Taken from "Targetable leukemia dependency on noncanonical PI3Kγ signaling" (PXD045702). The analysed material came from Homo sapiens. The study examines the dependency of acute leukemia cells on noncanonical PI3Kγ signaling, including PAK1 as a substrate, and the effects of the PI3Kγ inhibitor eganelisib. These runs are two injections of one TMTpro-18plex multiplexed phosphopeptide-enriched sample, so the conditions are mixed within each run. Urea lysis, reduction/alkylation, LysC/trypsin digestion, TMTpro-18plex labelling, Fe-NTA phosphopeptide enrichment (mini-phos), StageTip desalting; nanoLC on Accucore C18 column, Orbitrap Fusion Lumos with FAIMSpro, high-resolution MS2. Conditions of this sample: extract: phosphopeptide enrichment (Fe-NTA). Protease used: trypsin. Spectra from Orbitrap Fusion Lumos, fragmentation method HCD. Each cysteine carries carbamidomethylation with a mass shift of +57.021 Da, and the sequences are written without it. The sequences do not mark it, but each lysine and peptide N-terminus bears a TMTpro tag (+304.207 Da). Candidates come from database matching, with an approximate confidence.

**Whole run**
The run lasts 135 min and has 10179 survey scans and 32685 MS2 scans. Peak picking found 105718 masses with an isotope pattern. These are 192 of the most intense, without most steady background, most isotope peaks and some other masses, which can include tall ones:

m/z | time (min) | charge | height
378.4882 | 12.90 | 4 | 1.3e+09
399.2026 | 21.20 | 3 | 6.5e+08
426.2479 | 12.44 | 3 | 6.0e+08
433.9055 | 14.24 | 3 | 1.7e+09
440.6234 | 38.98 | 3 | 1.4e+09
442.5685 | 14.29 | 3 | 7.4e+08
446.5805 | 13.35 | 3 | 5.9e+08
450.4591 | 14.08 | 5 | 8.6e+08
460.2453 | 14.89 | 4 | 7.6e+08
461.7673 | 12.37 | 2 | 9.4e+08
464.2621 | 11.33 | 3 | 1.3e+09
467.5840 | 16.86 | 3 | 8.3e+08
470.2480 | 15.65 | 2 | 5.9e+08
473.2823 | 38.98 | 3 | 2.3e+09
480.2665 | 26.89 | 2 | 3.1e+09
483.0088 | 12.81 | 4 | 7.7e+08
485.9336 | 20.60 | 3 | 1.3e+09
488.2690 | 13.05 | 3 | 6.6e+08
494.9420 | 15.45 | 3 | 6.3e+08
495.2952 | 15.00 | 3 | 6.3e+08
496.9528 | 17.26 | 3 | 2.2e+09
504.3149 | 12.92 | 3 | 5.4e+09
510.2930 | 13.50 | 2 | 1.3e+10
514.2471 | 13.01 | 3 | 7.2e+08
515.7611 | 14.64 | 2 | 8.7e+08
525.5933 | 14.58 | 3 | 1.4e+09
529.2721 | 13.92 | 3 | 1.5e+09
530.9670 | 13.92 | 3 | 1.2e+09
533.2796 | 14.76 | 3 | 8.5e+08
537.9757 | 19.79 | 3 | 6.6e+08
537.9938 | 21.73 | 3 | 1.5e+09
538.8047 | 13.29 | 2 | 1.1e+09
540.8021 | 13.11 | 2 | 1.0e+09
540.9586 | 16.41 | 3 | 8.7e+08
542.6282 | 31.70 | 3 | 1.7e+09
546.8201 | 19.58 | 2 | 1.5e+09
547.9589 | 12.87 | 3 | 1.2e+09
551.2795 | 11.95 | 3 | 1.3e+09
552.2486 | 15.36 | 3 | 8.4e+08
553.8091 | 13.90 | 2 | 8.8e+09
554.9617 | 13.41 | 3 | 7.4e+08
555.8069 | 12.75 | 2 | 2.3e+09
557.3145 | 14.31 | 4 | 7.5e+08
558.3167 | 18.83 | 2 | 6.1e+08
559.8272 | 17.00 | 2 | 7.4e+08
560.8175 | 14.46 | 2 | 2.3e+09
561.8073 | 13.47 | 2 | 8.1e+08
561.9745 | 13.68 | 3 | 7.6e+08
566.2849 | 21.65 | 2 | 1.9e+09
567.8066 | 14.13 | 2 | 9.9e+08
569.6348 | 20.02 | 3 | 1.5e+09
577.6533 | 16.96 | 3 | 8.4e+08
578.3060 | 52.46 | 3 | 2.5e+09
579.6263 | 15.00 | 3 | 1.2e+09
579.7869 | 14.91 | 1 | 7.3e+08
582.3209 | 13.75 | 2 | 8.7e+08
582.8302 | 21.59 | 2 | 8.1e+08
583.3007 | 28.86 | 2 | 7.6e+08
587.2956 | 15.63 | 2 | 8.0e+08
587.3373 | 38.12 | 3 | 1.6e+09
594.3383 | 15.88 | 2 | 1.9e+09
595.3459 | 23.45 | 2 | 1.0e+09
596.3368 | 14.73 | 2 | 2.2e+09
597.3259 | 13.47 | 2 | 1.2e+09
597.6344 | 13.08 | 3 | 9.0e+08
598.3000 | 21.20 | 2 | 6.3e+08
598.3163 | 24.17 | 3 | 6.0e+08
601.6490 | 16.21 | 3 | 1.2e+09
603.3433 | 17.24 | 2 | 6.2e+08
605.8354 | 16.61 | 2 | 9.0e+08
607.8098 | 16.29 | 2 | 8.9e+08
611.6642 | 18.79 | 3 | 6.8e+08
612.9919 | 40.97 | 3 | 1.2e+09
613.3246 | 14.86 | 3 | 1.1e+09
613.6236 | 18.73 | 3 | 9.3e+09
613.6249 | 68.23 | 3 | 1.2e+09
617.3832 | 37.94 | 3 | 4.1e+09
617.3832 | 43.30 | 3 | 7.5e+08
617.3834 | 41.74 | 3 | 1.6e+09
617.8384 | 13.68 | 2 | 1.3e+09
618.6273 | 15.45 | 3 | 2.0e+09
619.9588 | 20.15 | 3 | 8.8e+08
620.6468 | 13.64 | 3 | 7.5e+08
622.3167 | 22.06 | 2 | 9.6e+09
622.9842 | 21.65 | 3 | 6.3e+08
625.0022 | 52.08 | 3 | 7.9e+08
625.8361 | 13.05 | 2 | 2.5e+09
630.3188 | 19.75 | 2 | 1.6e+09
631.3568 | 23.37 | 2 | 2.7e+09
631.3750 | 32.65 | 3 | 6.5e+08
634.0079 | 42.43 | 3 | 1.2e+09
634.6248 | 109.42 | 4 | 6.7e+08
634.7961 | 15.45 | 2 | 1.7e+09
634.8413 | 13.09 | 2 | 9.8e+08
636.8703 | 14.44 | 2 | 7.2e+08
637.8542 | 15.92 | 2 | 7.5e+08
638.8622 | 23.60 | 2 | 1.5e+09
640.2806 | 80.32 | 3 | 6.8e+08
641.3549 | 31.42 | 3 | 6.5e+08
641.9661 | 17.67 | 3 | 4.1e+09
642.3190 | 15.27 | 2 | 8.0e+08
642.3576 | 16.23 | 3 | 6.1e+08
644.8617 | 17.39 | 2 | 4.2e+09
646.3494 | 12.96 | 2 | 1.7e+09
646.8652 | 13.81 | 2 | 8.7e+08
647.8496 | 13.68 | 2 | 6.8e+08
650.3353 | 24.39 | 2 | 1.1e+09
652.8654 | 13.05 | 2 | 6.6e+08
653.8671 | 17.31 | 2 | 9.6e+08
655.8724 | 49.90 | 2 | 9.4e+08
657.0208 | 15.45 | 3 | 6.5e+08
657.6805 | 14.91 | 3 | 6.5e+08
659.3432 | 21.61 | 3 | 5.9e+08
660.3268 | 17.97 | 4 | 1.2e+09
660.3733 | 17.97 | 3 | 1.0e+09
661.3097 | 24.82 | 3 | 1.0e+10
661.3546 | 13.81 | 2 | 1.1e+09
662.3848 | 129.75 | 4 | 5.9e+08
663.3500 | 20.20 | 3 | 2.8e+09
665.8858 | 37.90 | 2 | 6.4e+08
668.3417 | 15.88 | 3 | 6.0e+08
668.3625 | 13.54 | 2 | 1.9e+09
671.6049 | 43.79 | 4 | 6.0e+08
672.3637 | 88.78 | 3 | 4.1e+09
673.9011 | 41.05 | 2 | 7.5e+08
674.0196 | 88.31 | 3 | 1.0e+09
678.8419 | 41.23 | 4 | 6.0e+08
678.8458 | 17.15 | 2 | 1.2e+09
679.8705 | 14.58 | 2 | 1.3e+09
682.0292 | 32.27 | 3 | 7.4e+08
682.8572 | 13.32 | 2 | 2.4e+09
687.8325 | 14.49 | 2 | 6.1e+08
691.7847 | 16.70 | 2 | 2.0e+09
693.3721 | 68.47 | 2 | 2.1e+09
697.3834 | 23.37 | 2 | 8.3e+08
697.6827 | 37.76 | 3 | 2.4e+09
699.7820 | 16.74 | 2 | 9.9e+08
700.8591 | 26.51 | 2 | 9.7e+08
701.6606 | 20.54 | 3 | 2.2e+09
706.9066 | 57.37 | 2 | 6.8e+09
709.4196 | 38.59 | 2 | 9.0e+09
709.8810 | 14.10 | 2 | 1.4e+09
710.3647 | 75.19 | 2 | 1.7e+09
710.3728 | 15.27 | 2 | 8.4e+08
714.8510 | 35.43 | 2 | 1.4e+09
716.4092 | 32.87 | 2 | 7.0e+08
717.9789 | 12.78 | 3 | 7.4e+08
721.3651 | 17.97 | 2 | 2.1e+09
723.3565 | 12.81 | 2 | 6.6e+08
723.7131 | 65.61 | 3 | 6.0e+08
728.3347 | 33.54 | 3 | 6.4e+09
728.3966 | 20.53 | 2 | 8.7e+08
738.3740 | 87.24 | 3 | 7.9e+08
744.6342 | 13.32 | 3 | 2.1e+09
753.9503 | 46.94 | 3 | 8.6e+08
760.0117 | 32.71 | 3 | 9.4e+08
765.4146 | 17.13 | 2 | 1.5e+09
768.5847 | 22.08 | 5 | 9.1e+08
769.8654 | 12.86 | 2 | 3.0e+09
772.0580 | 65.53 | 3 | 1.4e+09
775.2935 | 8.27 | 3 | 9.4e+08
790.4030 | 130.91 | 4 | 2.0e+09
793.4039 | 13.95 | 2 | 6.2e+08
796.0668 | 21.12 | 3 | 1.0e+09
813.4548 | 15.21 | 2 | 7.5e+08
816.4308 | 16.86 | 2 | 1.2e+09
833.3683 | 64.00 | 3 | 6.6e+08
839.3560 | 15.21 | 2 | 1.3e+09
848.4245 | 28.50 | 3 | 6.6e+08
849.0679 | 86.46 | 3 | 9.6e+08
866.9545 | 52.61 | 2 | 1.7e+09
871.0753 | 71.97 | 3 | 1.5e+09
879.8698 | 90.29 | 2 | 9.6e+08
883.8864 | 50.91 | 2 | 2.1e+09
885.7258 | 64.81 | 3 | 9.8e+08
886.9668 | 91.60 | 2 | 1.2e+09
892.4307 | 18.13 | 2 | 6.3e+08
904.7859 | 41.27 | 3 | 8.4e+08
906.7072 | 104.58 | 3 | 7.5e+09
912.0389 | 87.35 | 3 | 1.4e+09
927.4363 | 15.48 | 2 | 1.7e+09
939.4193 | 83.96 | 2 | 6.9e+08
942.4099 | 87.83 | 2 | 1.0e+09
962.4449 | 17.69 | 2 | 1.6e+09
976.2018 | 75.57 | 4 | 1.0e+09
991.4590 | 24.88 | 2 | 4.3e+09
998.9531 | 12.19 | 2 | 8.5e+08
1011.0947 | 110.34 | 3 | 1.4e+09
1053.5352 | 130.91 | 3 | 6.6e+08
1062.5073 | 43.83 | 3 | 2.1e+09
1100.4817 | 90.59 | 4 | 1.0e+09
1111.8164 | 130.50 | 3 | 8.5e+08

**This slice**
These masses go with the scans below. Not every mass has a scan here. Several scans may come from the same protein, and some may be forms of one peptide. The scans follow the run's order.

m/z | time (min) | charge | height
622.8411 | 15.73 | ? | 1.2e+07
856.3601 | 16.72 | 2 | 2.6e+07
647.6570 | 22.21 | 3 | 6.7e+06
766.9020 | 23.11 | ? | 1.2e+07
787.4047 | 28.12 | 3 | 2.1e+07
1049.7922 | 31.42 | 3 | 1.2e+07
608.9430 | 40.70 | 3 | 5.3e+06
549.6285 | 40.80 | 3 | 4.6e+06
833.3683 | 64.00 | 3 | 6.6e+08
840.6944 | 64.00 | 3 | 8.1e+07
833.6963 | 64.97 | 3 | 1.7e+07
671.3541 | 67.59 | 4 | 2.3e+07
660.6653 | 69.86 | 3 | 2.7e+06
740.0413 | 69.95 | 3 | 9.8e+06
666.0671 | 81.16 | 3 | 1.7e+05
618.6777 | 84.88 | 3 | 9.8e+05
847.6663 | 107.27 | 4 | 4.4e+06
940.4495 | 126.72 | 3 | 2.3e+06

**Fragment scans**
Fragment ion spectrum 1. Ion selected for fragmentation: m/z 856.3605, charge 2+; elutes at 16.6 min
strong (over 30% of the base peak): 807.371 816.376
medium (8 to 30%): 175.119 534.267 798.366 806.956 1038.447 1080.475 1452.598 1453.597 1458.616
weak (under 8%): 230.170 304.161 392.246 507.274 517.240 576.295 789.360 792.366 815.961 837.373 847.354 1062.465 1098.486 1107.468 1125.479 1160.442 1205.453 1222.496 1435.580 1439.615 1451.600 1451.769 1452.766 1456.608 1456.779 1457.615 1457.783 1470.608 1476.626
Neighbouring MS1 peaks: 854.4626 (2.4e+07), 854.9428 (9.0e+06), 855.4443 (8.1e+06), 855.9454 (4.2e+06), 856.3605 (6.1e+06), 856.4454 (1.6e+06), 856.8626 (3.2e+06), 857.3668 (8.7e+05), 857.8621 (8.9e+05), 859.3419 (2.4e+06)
Fragment matches:
* 175.12 = y1+
* 534.27 = y4+
* 837.37 = y7+
* 1038.45 = y10+
* 1205.45 = y11+
* 392.25 = b1+
* 507.27 = b2+
* 517.24 = y4-NH3+
* 1107.47 = y11-H3PO4+
* 1222.50 = y12-H3PO4+
* 576.30 = b3-H3PO4+
* 1080.48 = b9-H3PO4+
* 1160.44 = b9-H2O+
* 1439.62 = b12-H3PO4+
* 807.37 = precursor-H3PO4++
* 847.35 = precursor-H2O++
Interpretation: SDS(ph)GGSSSEPFDR
Match confidence: 98%
Competing matches: n/a

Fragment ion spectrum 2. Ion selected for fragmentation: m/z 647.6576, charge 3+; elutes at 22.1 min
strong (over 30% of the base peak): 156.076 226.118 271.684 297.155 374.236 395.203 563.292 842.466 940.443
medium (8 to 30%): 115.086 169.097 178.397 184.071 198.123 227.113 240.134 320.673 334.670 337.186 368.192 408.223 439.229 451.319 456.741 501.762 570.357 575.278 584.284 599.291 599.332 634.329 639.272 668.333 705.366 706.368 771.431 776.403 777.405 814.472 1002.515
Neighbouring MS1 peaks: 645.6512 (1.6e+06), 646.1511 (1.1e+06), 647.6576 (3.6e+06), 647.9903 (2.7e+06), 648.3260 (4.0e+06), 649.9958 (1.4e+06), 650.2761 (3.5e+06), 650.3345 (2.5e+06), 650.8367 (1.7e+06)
Fragment matches:
* 451.32 = y1+
* 705.37 = y10-H3PO4++
Interpretation: QPPS(ph)QGLGY(ph)PK with an M+1 precursor
Match confidence: 40%
Competing matches: anything else (60%)

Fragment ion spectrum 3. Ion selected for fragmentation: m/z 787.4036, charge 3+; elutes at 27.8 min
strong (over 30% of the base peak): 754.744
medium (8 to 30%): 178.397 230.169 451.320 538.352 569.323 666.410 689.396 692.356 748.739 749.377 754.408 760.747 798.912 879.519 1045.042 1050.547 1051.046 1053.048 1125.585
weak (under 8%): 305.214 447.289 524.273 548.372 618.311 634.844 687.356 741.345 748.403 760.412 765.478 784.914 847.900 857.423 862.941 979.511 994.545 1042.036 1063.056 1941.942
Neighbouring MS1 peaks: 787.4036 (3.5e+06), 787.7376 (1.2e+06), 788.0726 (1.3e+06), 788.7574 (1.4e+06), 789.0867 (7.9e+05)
Fragment matches:
* 451.32 = y1+
* 538.35 = y2+
* 666.41 = y3+
* 765.48 = y4+
* 879.52 = y5+
* 994.55 = y6+
* 1125.59 = y7+
* 618.31 = b5++
* 741.35 = b7++
* 847.90 = b9++
* 447.29 = b3-H3PO4++
* 569.32 = b5-H3PO4++
* 634.84 = b6-H3PO4++
* 692.36 = b7-H3PO4++
* 749.38 = b8-H3PO4++
* 798.91 = b9-H3PO4++
* 862.94 = b10-H3PO4++
* 754.74 = precursor-H3PO4+++
* 305.21 = tag ion
Interpretation: S(ph)KSEDMDNVQSK
Match confidence: 65%
Competing matches: SKS(ph)EDMDNVQSK (35%)

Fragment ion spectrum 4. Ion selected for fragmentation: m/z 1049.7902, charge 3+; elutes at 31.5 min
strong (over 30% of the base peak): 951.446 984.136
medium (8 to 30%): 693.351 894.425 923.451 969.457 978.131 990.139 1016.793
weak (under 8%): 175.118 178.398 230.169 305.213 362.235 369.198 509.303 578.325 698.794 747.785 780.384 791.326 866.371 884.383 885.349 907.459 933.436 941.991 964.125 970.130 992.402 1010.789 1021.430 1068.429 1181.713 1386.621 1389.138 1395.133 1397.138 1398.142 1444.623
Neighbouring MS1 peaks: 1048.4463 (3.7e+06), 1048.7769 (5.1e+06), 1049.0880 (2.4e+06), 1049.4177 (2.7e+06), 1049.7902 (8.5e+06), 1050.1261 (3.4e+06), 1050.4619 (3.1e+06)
Fragment matches:
* 175.12 = y1+
* 369.20 = y3+
* 884.38 = y8+
* 747.79 = y13++
* 866.37 = y8-H2O+
* 1068.43 = y10-H3PO4+
* 698.79 = y13-H3PO4++
* 885.35 = y16-H3PO4++
* 1181.71 = b5-H3PO4+
* 941.99 = b11-H3PO4++
* 1016.79 = precursor-H3PO4+++
* 305.21 = tag ion
Interpretation: LKFS(ph)DEEDGRDS(ph)DEEGAEGHR with an M+1 precursor
Match confidence: 90%
Competing matches: n/a

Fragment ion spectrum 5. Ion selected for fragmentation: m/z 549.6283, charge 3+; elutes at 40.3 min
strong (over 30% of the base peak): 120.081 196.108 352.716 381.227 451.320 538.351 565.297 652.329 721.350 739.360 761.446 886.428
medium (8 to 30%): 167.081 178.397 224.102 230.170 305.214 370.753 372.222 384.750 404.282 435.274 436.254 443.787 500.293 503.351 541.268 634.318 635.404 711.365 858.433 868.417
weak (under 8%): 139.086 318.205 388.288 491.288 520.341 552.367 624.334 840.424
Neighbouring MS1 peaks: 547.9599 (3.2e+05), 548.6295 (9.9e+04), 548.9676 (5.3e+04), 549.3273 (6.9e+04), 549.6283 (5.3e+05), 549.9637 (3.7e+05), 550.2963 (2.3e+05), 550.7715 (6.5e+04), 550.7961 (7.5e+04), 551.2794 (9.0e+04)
Fragment matches:
* 451.32 = y1+
* 538.35 = y2+
* 635.40 = y3+
* 318.21 = y3++
* 352.72 = y4++
* 761.45 = y5+
* 381.23 = y5++
* 436.25 = b1+
* 565.30 = b2+
* 652.33 = b3+
* 739.36 = b4+
* 886.43 = b5+
* 520.34 = y2-H2O+
* 372.22 = y5-H2O++
* 634.32 = b3-H2O+
* 721.35 = b4-H2O+
* 868.42 = b5-H2O+
* 624.33 = a3+
* 711.37 = a4+
* 858.43 = a5+
* 139.09 = int(S(-h2o)P-CO)
* 167.08 = int(S(-h2o)P)
* 224.10 = int(GS(-h2o)P)
* 120.08 = imm. F
* 305.21 = tag ion
Interpretation: MESSFGS(-h2o)PSK
Match confidence: 90%
Competing matches: n/a

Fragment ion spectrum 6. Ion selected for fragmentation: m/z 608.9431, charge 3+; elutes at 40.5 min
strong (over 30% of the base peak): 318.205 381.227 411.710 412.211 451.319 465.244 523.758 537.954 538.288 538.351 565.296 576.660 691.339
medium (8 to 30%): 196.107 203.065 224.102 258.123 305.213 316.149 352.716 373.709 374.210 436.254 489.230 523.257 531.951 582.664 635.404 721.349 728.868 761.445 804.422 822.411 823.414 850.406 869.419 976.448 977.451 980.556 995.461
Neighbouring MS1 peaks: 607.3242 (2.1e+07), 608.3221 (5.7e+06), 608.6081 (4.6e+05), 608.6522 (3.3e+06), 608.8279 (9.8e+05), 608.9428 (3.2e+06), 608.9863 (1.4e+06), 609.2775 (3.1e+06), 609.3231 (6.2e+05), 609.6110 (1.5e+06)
Against scan 5, this peptide measures about 177.94 Da heavier. Shared peaks include that scan's b1+, b2+, y1+, y2+, y3+ and y3++.
Fragment matches:
* 451.32 = y1+
* 538.35 = y2+
* 635.40 = y3+
* 318.21 = y3++
* 436.25 = b1+
* 565.30 = b2+
* 352.72 = y4-H3PO4++
* 761.45 = y5-H3PO4+
* 381.23 = y5-H3PO4++
* 721.35 = b4-H3PO4+
* 305.21 = tag ion
Interpretation: MESS(ph)FGS(ph)PSK
Match confidence: 55%
Competing matches: MES(ph)SFGS(ph)PSK (45%)

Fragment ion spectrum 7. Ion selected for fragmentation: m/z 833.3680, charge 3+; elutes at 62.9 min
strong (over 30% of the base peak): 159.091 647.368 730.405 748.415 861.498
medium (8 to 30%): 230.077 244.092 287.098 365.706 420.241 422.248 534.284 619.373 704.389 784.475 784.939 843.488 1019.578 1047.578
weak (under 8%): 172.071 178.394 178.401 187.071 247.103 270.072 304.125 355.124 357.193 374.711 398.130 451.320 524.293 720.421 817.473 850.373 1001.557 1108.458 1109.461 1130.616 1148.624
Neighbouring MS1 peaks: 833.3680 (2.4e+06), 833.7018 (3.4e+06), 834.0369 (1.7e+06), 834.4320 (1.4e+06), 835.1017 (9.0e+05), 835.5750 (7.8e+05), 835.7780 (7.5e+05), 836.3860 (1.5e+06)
Fragment matches:
* 247.10 = y2+
* 304.13 = y3+
* 420.24 = b1+
* 534.28 = b2+
* 647.37 = b3+
* 748.42 = b4+
* 861.50 = b5+
* 1047.58 = b6+
* 1148.62 = b7+
* 230.08 = y2-NH3+
* 287.10 = y3-NH3+
* 730.41 = b4-H2O+
* 843.49 = b5-H2O+
* 1130.62 = b7-H2O+
* 619.37 = a3+
* 720.42 = a4+
* 1019.58 = a6+
* 172.07 = int(GN)
* 187.07 = int(GE)
* 244.09 = int(DQ)
* 159.09 = imm. W
Interpretation: DNLTLWTSDQQDDDGGEGNN
Match confidence: 90%
Competing matches: n/a

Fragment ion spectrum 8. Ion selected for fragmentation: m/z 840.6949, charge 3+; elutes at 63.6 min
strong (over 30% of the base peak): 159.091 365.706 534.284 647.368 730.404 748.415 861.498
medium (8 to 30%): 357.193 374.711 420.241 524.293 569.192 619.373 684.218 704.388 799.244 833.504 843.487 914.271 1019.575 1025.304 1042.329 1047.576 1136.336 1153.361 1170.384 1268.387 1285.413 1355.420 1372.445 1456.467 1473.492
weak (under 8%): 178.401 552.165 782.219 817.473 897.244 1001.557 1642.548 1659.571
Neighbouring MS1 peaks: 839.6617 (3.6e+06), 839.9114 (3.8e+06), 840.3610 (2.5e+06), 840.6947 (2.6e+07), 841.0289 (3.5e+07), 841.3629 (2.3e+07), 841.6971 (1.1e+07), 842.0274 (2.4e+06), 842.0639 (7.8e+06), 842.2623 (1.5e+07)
Fragment matches: none
Interpretation: unidentified

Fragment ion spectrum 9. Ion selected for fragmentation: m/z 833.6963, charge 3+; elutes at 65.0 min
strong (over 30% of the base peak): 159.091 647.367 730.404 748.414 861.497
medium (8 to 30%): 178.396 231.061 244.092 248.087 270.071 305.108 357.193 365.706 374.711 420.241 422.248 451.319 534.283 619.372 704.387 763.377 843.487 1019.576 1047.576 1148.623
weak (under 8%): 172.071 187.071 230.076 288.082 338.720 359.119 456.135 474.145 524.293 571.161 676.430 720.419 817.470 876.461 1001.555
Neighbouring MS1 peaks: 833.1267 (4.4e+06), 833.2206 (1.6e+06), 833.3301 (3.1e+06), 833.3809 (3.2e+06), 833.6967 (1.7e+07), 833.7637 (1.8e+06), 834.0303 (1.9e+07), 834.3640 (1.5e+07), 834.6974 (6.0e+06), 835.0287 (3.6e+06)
Against scan 7, this peptide measures about 0.98 Da heavier. Recurring here: that scan's b1+, b2+, b3+, b4+, b5+, b6+ and b7+. Moved by the same mass: scan 7's y2+ to 248.09, y3+ to 305.11.
Fragment matches:
* 248.09 = y2+
* 305.11 = y3+
* 420.24 = b1+
* 534.28 = b2+
* 647.37 = b3+
* 748.41 = b4+
* 861.50 = b5+
* 1047.58 = b6+
* 1148.62 = b7+
* 230.08 = y2-H2O+
* 231.06 = y2-NH3+
* 288.08 = y3-NH3+
* 474.15 = y5-NH3+
* 730.40 = b4-H2O+
* 843.49 = b5-H2O+
* 619.37 = a3+
* 720.42 = a4+
* 1019.58 = a6+
* 187.07 = int(GE)
* 244.09 = int(DQ)
* 359.12 = int(QDD)
* 159.09 = imm. W
Interpretation: DNLTLWTSDQQDDDGGEGN(deam)N
Match confidence: 50%
Competing matches: DNLTLWTSDQQDDDGGEGNN(deam) (35%)

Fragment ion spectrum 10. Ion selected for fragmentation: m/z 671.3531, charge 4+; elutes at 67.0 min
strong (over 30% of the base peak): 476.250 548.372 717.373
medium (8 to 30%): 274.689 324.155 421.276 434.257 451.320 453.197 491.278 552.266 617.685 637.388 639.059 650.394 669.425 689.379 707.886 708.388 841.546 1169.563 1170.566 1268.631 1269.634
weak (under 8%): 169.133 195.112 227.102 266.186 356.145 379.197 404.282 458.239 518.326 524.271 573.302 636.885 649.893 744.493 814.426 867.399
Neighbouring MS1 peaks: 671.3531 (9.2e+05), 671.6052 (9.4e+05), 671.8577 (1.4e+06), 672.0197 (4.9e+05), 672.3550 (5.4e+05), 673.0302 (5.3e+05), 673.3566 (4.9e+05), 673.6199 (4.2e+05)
Fragment matches:
* 451.32 = y1+
* 548.37 = y2+
* 274.69 = y2++
* 744.49 = y4+
* 841.55 = y5+
* 421.28 = y5++
* 707.89 = y10++
* 434.26 = b1+
* 491.28 = b2+
* 717.37 = b4+
* 814.43 = b5+
* 1169.56 = b8+
* 1268.63 = b9+
* 689.38 = a4+
* 195.11 = int(PP)
* 227.10 = int(PE)
* 324.16 = int(PEP)
* 356.15 = int(PEE)
* 453.20 = int(EPPE)
* 552.27 = int(PPEEV)
* 708.39 = y10++ iso1
* 1170.57 = b8+ iso1
* 1269.63 = b9+ iso1
Interpretation: EGPEPPEEVPPPTT(ph)PPVPK
Match confidence: 70%
Competing matches: EGPEPPEEVPPPT(ph)TPPVPK (30%)

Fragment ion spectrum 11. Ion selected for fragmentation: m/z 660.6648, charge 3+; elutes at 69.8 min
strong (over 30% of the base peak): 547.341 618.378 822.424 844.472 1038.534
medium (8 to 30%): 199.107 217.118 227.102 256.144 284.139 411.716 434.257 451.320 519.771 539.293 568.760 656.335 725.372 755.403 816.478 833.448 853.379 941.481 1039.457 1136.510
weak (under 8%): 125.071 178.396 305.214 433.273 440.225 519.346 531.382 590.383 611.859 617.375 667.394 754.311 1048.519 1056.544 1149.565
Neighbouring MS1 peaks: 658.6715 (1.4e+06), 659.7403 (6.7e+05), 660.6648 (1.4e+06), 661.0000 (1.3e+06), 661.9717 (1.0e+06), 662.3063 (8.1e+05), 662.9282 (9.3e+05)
Fragment matches:
* 217.12 = y2+
* 754.31 = y6+
* 853.38 = y7+
* 1039.46 = y8+
* 1136.51 = y9+
* 568.76 = y9++
* 434.26 = b1+
* 547.34 = b2+
* 618.38 = b3+
* 844.47 = b5+
* 199.11 = y2-H2O+
* 656.34 = y6-H3PO4+
* 755.40 = y7-H3PO4+
* 941.48 = y8-H3PO4+
* 1038.53 = y9-H3PO4+
* 519.77 = y9-H3PO4++
* 833.45 = b12-H3PO4++
* 519.35 = a2+
* 590.38 = a3+
* 816.48 = a5+
* 227.10 = int(PE)
* 256.14 = int(PW-CO)
* 284.14 = int(PW)
* 305.21 = tag ion
Interpretation: ELAPEPWVERAT(ph)PT
Match confidence: 99%
Competing matches: n/a

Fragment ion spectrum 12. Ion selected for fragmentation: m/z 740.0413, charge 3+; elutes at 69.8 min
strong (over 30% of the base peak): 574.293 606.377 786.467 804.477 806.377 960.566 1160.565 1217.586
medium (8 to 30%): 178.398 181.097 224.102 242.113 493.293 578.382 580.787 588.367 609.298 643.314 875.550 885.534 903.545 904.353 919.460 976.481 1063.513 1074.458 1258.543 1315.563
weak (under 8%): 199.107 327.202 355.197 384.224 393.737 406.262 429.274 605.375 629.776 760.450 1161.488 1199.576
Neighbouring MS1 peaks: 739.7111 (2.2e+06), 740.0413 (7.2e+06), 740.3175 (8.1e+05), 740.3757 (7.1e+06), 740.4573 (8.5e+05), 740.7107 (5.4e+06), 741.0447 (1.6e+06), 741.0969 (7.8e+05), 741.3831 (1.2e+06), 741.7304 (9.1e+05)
Fragment matches:
* 574.29 = y5+
* 904.35 = y7+
* 1074.46 = y9+
* 1161.49 = y10+
* 1258.54 = y11+
* 629.78 = y11++
* 1315.56 = y12+
* 406.26 = b1+
* 493.29 = b2+
* 606.38 = b3+
* 804.48 = b5+
* 903.55 = b6+
* 960.57 = b7+
* 643.31 = y6-H3PO4+
* 806.38 = y7-H3PO4+
* 919.46 = y8-H3PO4+
* 976.48 = y9-H3PO4+
* 1063.51 = y10-H3PO4+
* 1160.57 = y11-H3PO4+
* 580.79 = y11-H3PO4++
* 1217.59 = y12-H3PO4+
* 609.30 = y12-H3PO4++
* 588.37 = b3-H2O+
* 786.47 = b5-H2O+
* 885.53 = b6-H2O+
* 578.38 = a3+
* 875.55 = a6+
* 181.10 = int(PT-H2O)
* 199.11 = int(PT)
* 224.10 = int(GPS-H2O)
* 242.11 = int(GPS)
* 355.20 = int(PTVG)
Interpretation: TSLPTVGPSGLYS(ph)PSTNR
Match confidence: 98%
Competing matches: n/a

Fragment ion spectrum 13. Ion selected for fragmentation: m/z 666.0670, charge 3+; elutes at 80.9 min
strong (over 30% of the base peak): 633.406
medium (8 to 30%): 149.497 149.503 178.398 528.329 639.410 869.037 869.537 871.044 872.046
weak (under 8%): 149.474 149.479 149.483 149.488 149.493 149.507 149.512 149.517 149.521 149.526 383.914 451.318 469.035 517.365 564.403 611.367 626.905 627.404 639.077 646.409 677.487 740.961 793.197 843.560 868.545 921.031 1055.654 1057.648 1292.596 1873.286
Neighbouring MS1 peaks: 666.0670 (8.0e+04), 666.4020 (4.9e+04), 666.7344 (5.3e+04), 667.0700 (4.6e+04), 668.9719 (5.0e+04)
Fragment matches:
* 451.32 = y1+
* 564.40 = y2+
* 677.49 = y3+
* 517.37 = b2+
* 646.41 = b3+
* 1055.65 = b7+
* 528.33 = b7++
* 843.56 = y5-H3PO4+
* 626.91 = y9-H3PO4++
* 740.96 = y11-H3PO4++
* 611.37 = b9-H3PO4++
* 633.41 = precursor-H3PO4+++
Interpretation: LVEPVGRPS(ph)ILK
Match confidence: 95%
Competing matches: n/a

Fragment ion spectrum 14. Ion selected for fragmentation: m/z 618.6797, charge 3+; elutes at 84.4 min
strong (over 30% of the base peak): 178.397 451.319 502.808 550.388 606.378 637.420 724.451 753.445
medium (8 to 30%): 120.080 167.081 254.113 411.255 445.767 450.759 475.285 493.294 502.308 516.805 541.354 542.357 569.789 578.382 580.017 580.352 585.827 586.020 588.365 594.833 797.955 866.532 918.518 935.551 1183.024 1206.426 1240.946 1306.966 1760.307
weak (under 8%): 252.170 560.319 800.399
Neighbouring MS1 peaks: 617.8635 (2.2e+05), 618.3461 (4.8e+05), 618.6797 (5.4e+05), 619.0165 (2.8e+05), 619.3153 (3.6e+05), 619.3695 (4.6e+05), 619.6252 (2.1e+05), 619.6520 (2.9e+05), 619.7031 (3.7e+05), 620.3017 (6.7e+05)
Fragment matches:
* 451.32 = y1+
* 550.39 = y2+
* 637.42 = y3+
* 724.45 = y4+
* 411.26 = y5++
* 493.29 = b2+
* 606.38 = b3+
* 753.45 = b4+
* 866.53 = b5+
* 445.77 = y6-H3PO4++
* 502.31 = y7-H3PO4++
* 475.29 = b2-H2O+
* 588.37 = b3-H2O+
* 935.55 = b6-H3PO4+
* 578.38 = a3+
* 586.02 = precursor-H3PO4+++
* 120.08 = imm. F
Interpretation: STIFIS(ph)PSSVK
Match confidence: 99%
Competing matches: n/a

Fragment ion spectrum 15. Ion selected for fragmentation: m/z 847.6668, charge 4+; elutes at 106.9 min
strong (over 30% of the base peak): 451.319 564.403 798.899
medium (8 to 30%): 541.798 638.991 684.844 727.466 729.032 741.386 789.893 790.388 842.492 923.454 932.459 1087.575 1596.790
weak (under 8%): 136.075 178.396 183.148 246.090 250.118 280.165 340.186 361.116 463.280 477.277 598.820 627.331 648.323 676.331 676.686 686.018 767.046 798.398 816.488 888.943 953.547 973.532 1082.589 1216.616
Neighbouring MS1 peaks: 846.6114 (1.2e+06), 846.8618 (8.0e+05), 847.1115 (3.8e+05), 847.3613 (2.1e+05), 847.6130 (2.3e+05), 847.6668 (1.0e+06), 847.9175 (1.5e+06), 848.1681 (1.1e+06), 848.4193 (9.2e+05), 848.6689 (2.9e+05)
Fragment matches:
* 451.32 = y1+
* 564.40 = y2+
* 727.47 = y3+
* 842.49 = y4+
* 973.53 = y5+
* 1087.58 = y6+
* 1216.62 = y7+
* 816.49 = b5+
* 953.55 = b6+
* 477.28 = b6++
* 1082.59 = b7+
* 541.80 = b7++
* 598.82 = b8++
* 627.33 = b9++
* 684.84 = b10++
* 741.39 = b11++
* 1596.79 = b12+
* 798.90 = b12++
* 676.33 = b10-NH3++
* 789.89 = b12-H2O++
* 790.39 = b12-NH3++
* 888.94 = b14-H2O++
* 932.46 = b15-H3PO4++
* 246.09 = int(NM)
* 340.19 = int(PLE)
* 361.12 = int(NMD)
* 136.08 = imm. Y
Interpretation: LLNGNHENGDLDPTS(ph)PLENMDYIK
Match confidence: 65%
Competing matches: LLNGNHENGDLDPT(ph)SPLENMDYIK (30%)

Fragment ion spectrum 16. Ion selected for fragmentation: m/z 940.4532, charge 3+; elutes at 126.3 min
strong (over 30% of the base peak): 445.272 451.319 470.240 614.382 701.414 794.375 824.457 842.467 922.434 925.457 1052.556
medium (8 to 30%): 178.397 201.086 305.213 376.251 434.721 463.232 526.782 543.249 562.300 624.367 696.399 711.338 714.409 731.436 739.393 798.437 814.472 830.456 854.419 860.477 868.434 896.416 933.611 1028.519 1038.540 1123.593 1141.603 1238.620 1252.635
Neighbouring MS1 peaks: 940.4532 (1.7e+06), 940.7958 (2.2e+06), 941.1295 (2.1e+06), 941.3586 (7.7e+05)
Fragment matches:
* 451.32 = y1+
* 614.38 = y2+
* 701.41 = y3+
* 624.37 = b3+
* 739.39 = b4+
* 854.42 = b5+
* 925.46 = b6+
* 1038.54 = b7+
* 1238.62 = b9+
* 798.44 = y4-H2O+
* 305.21 = tag ion
Interpretation: TAFDDAIAELDT(ph)LNEDSYK
Match confidence: 70%
Competing matches: TAFDDAIAELDTLNEDS(ph)YK (30%)

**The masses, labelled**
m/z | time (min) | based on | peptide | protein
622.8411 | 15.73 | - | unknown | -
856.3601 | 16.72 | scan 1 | SDS(ph)GGSSSEPFDR | PRRC2A
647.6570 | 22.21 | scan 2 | QPPS(ph)QGLGY(ph)PK with an M+1 precursor (only a guess) | PRRC2A, if the peptide is right
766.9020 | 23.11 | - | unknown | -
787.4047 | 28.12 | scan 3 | S(ph)KSEDMDNVQSK (site uncertain) | ATF7IP
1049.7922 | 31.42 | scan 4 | LKFS(ph)DEEDGRDS(ph)DEEGAEGHR with an M+1 precursor | PRRC2A
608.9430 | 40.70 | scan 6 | MESS(ph)FGS(ph)PSK (site uncertain) | ATF7IP
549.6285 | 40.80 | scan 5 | MESSFGS(-h2o)PSK | ATF7IP
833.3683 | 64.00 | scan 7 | DNLTLWTSDQQDDDGGEGNN | YWHAG
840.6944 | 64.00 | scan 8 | unknown | -
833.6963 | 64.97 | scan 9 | DNLTLWTSDQQDDDGGEGN(deam)N (site uncertain) | YWHAG
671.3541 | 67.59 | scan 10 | EGPEPPEEVPPPTT(ph)PPVPK (site uncertain) | PRRC2A
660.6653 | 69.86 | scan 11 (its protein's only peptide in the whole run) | ELAPEPWVERAT(ph)PT | HGH1 (rests on one peptide)
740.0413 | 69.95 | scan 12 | TSLPTVGPSGLYS(ph)PSTNR | ATF7IP
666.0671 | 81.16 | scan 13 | LVEPVGRPS(ph)ILK | PRRC2A
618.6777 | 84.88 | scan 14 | STIFIS(ph)PSSVK | ITPRID2
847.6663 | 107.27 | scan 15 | LLNGNHENGDLDPTS(ph)PLENMDYIK (site uncertain) | ATF7IP
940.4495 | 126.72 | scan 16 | TAFDDAIAELDT(ph)LNEDSYK (site uncertain) | YWHAG

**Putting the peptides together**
- Scans 1, 4, 10 and 13: 4 peptides of Protein PRRC2A (PRRC2A, P48634). These scans cover residues 297-308, 339-359, 597-615 and 759-771 of its 2157 residues. Scan 2 may belong here too.
- Scans 3, 5, 6, 12 and 15: 4 peptides of Activating transcription factor 7-interacting protein 1 (ATF7IP, Q6VMQ6). These scans cover residues 43-66, 471-480, 557-568 and 887-904 of its 1270 residues.
- Scans 7, 9 and 16: 2 peptides of 14-3-3 protein gamma (YWHAG, P61981). These scans cover residues 199-217 and 228-247 of its 247 residues.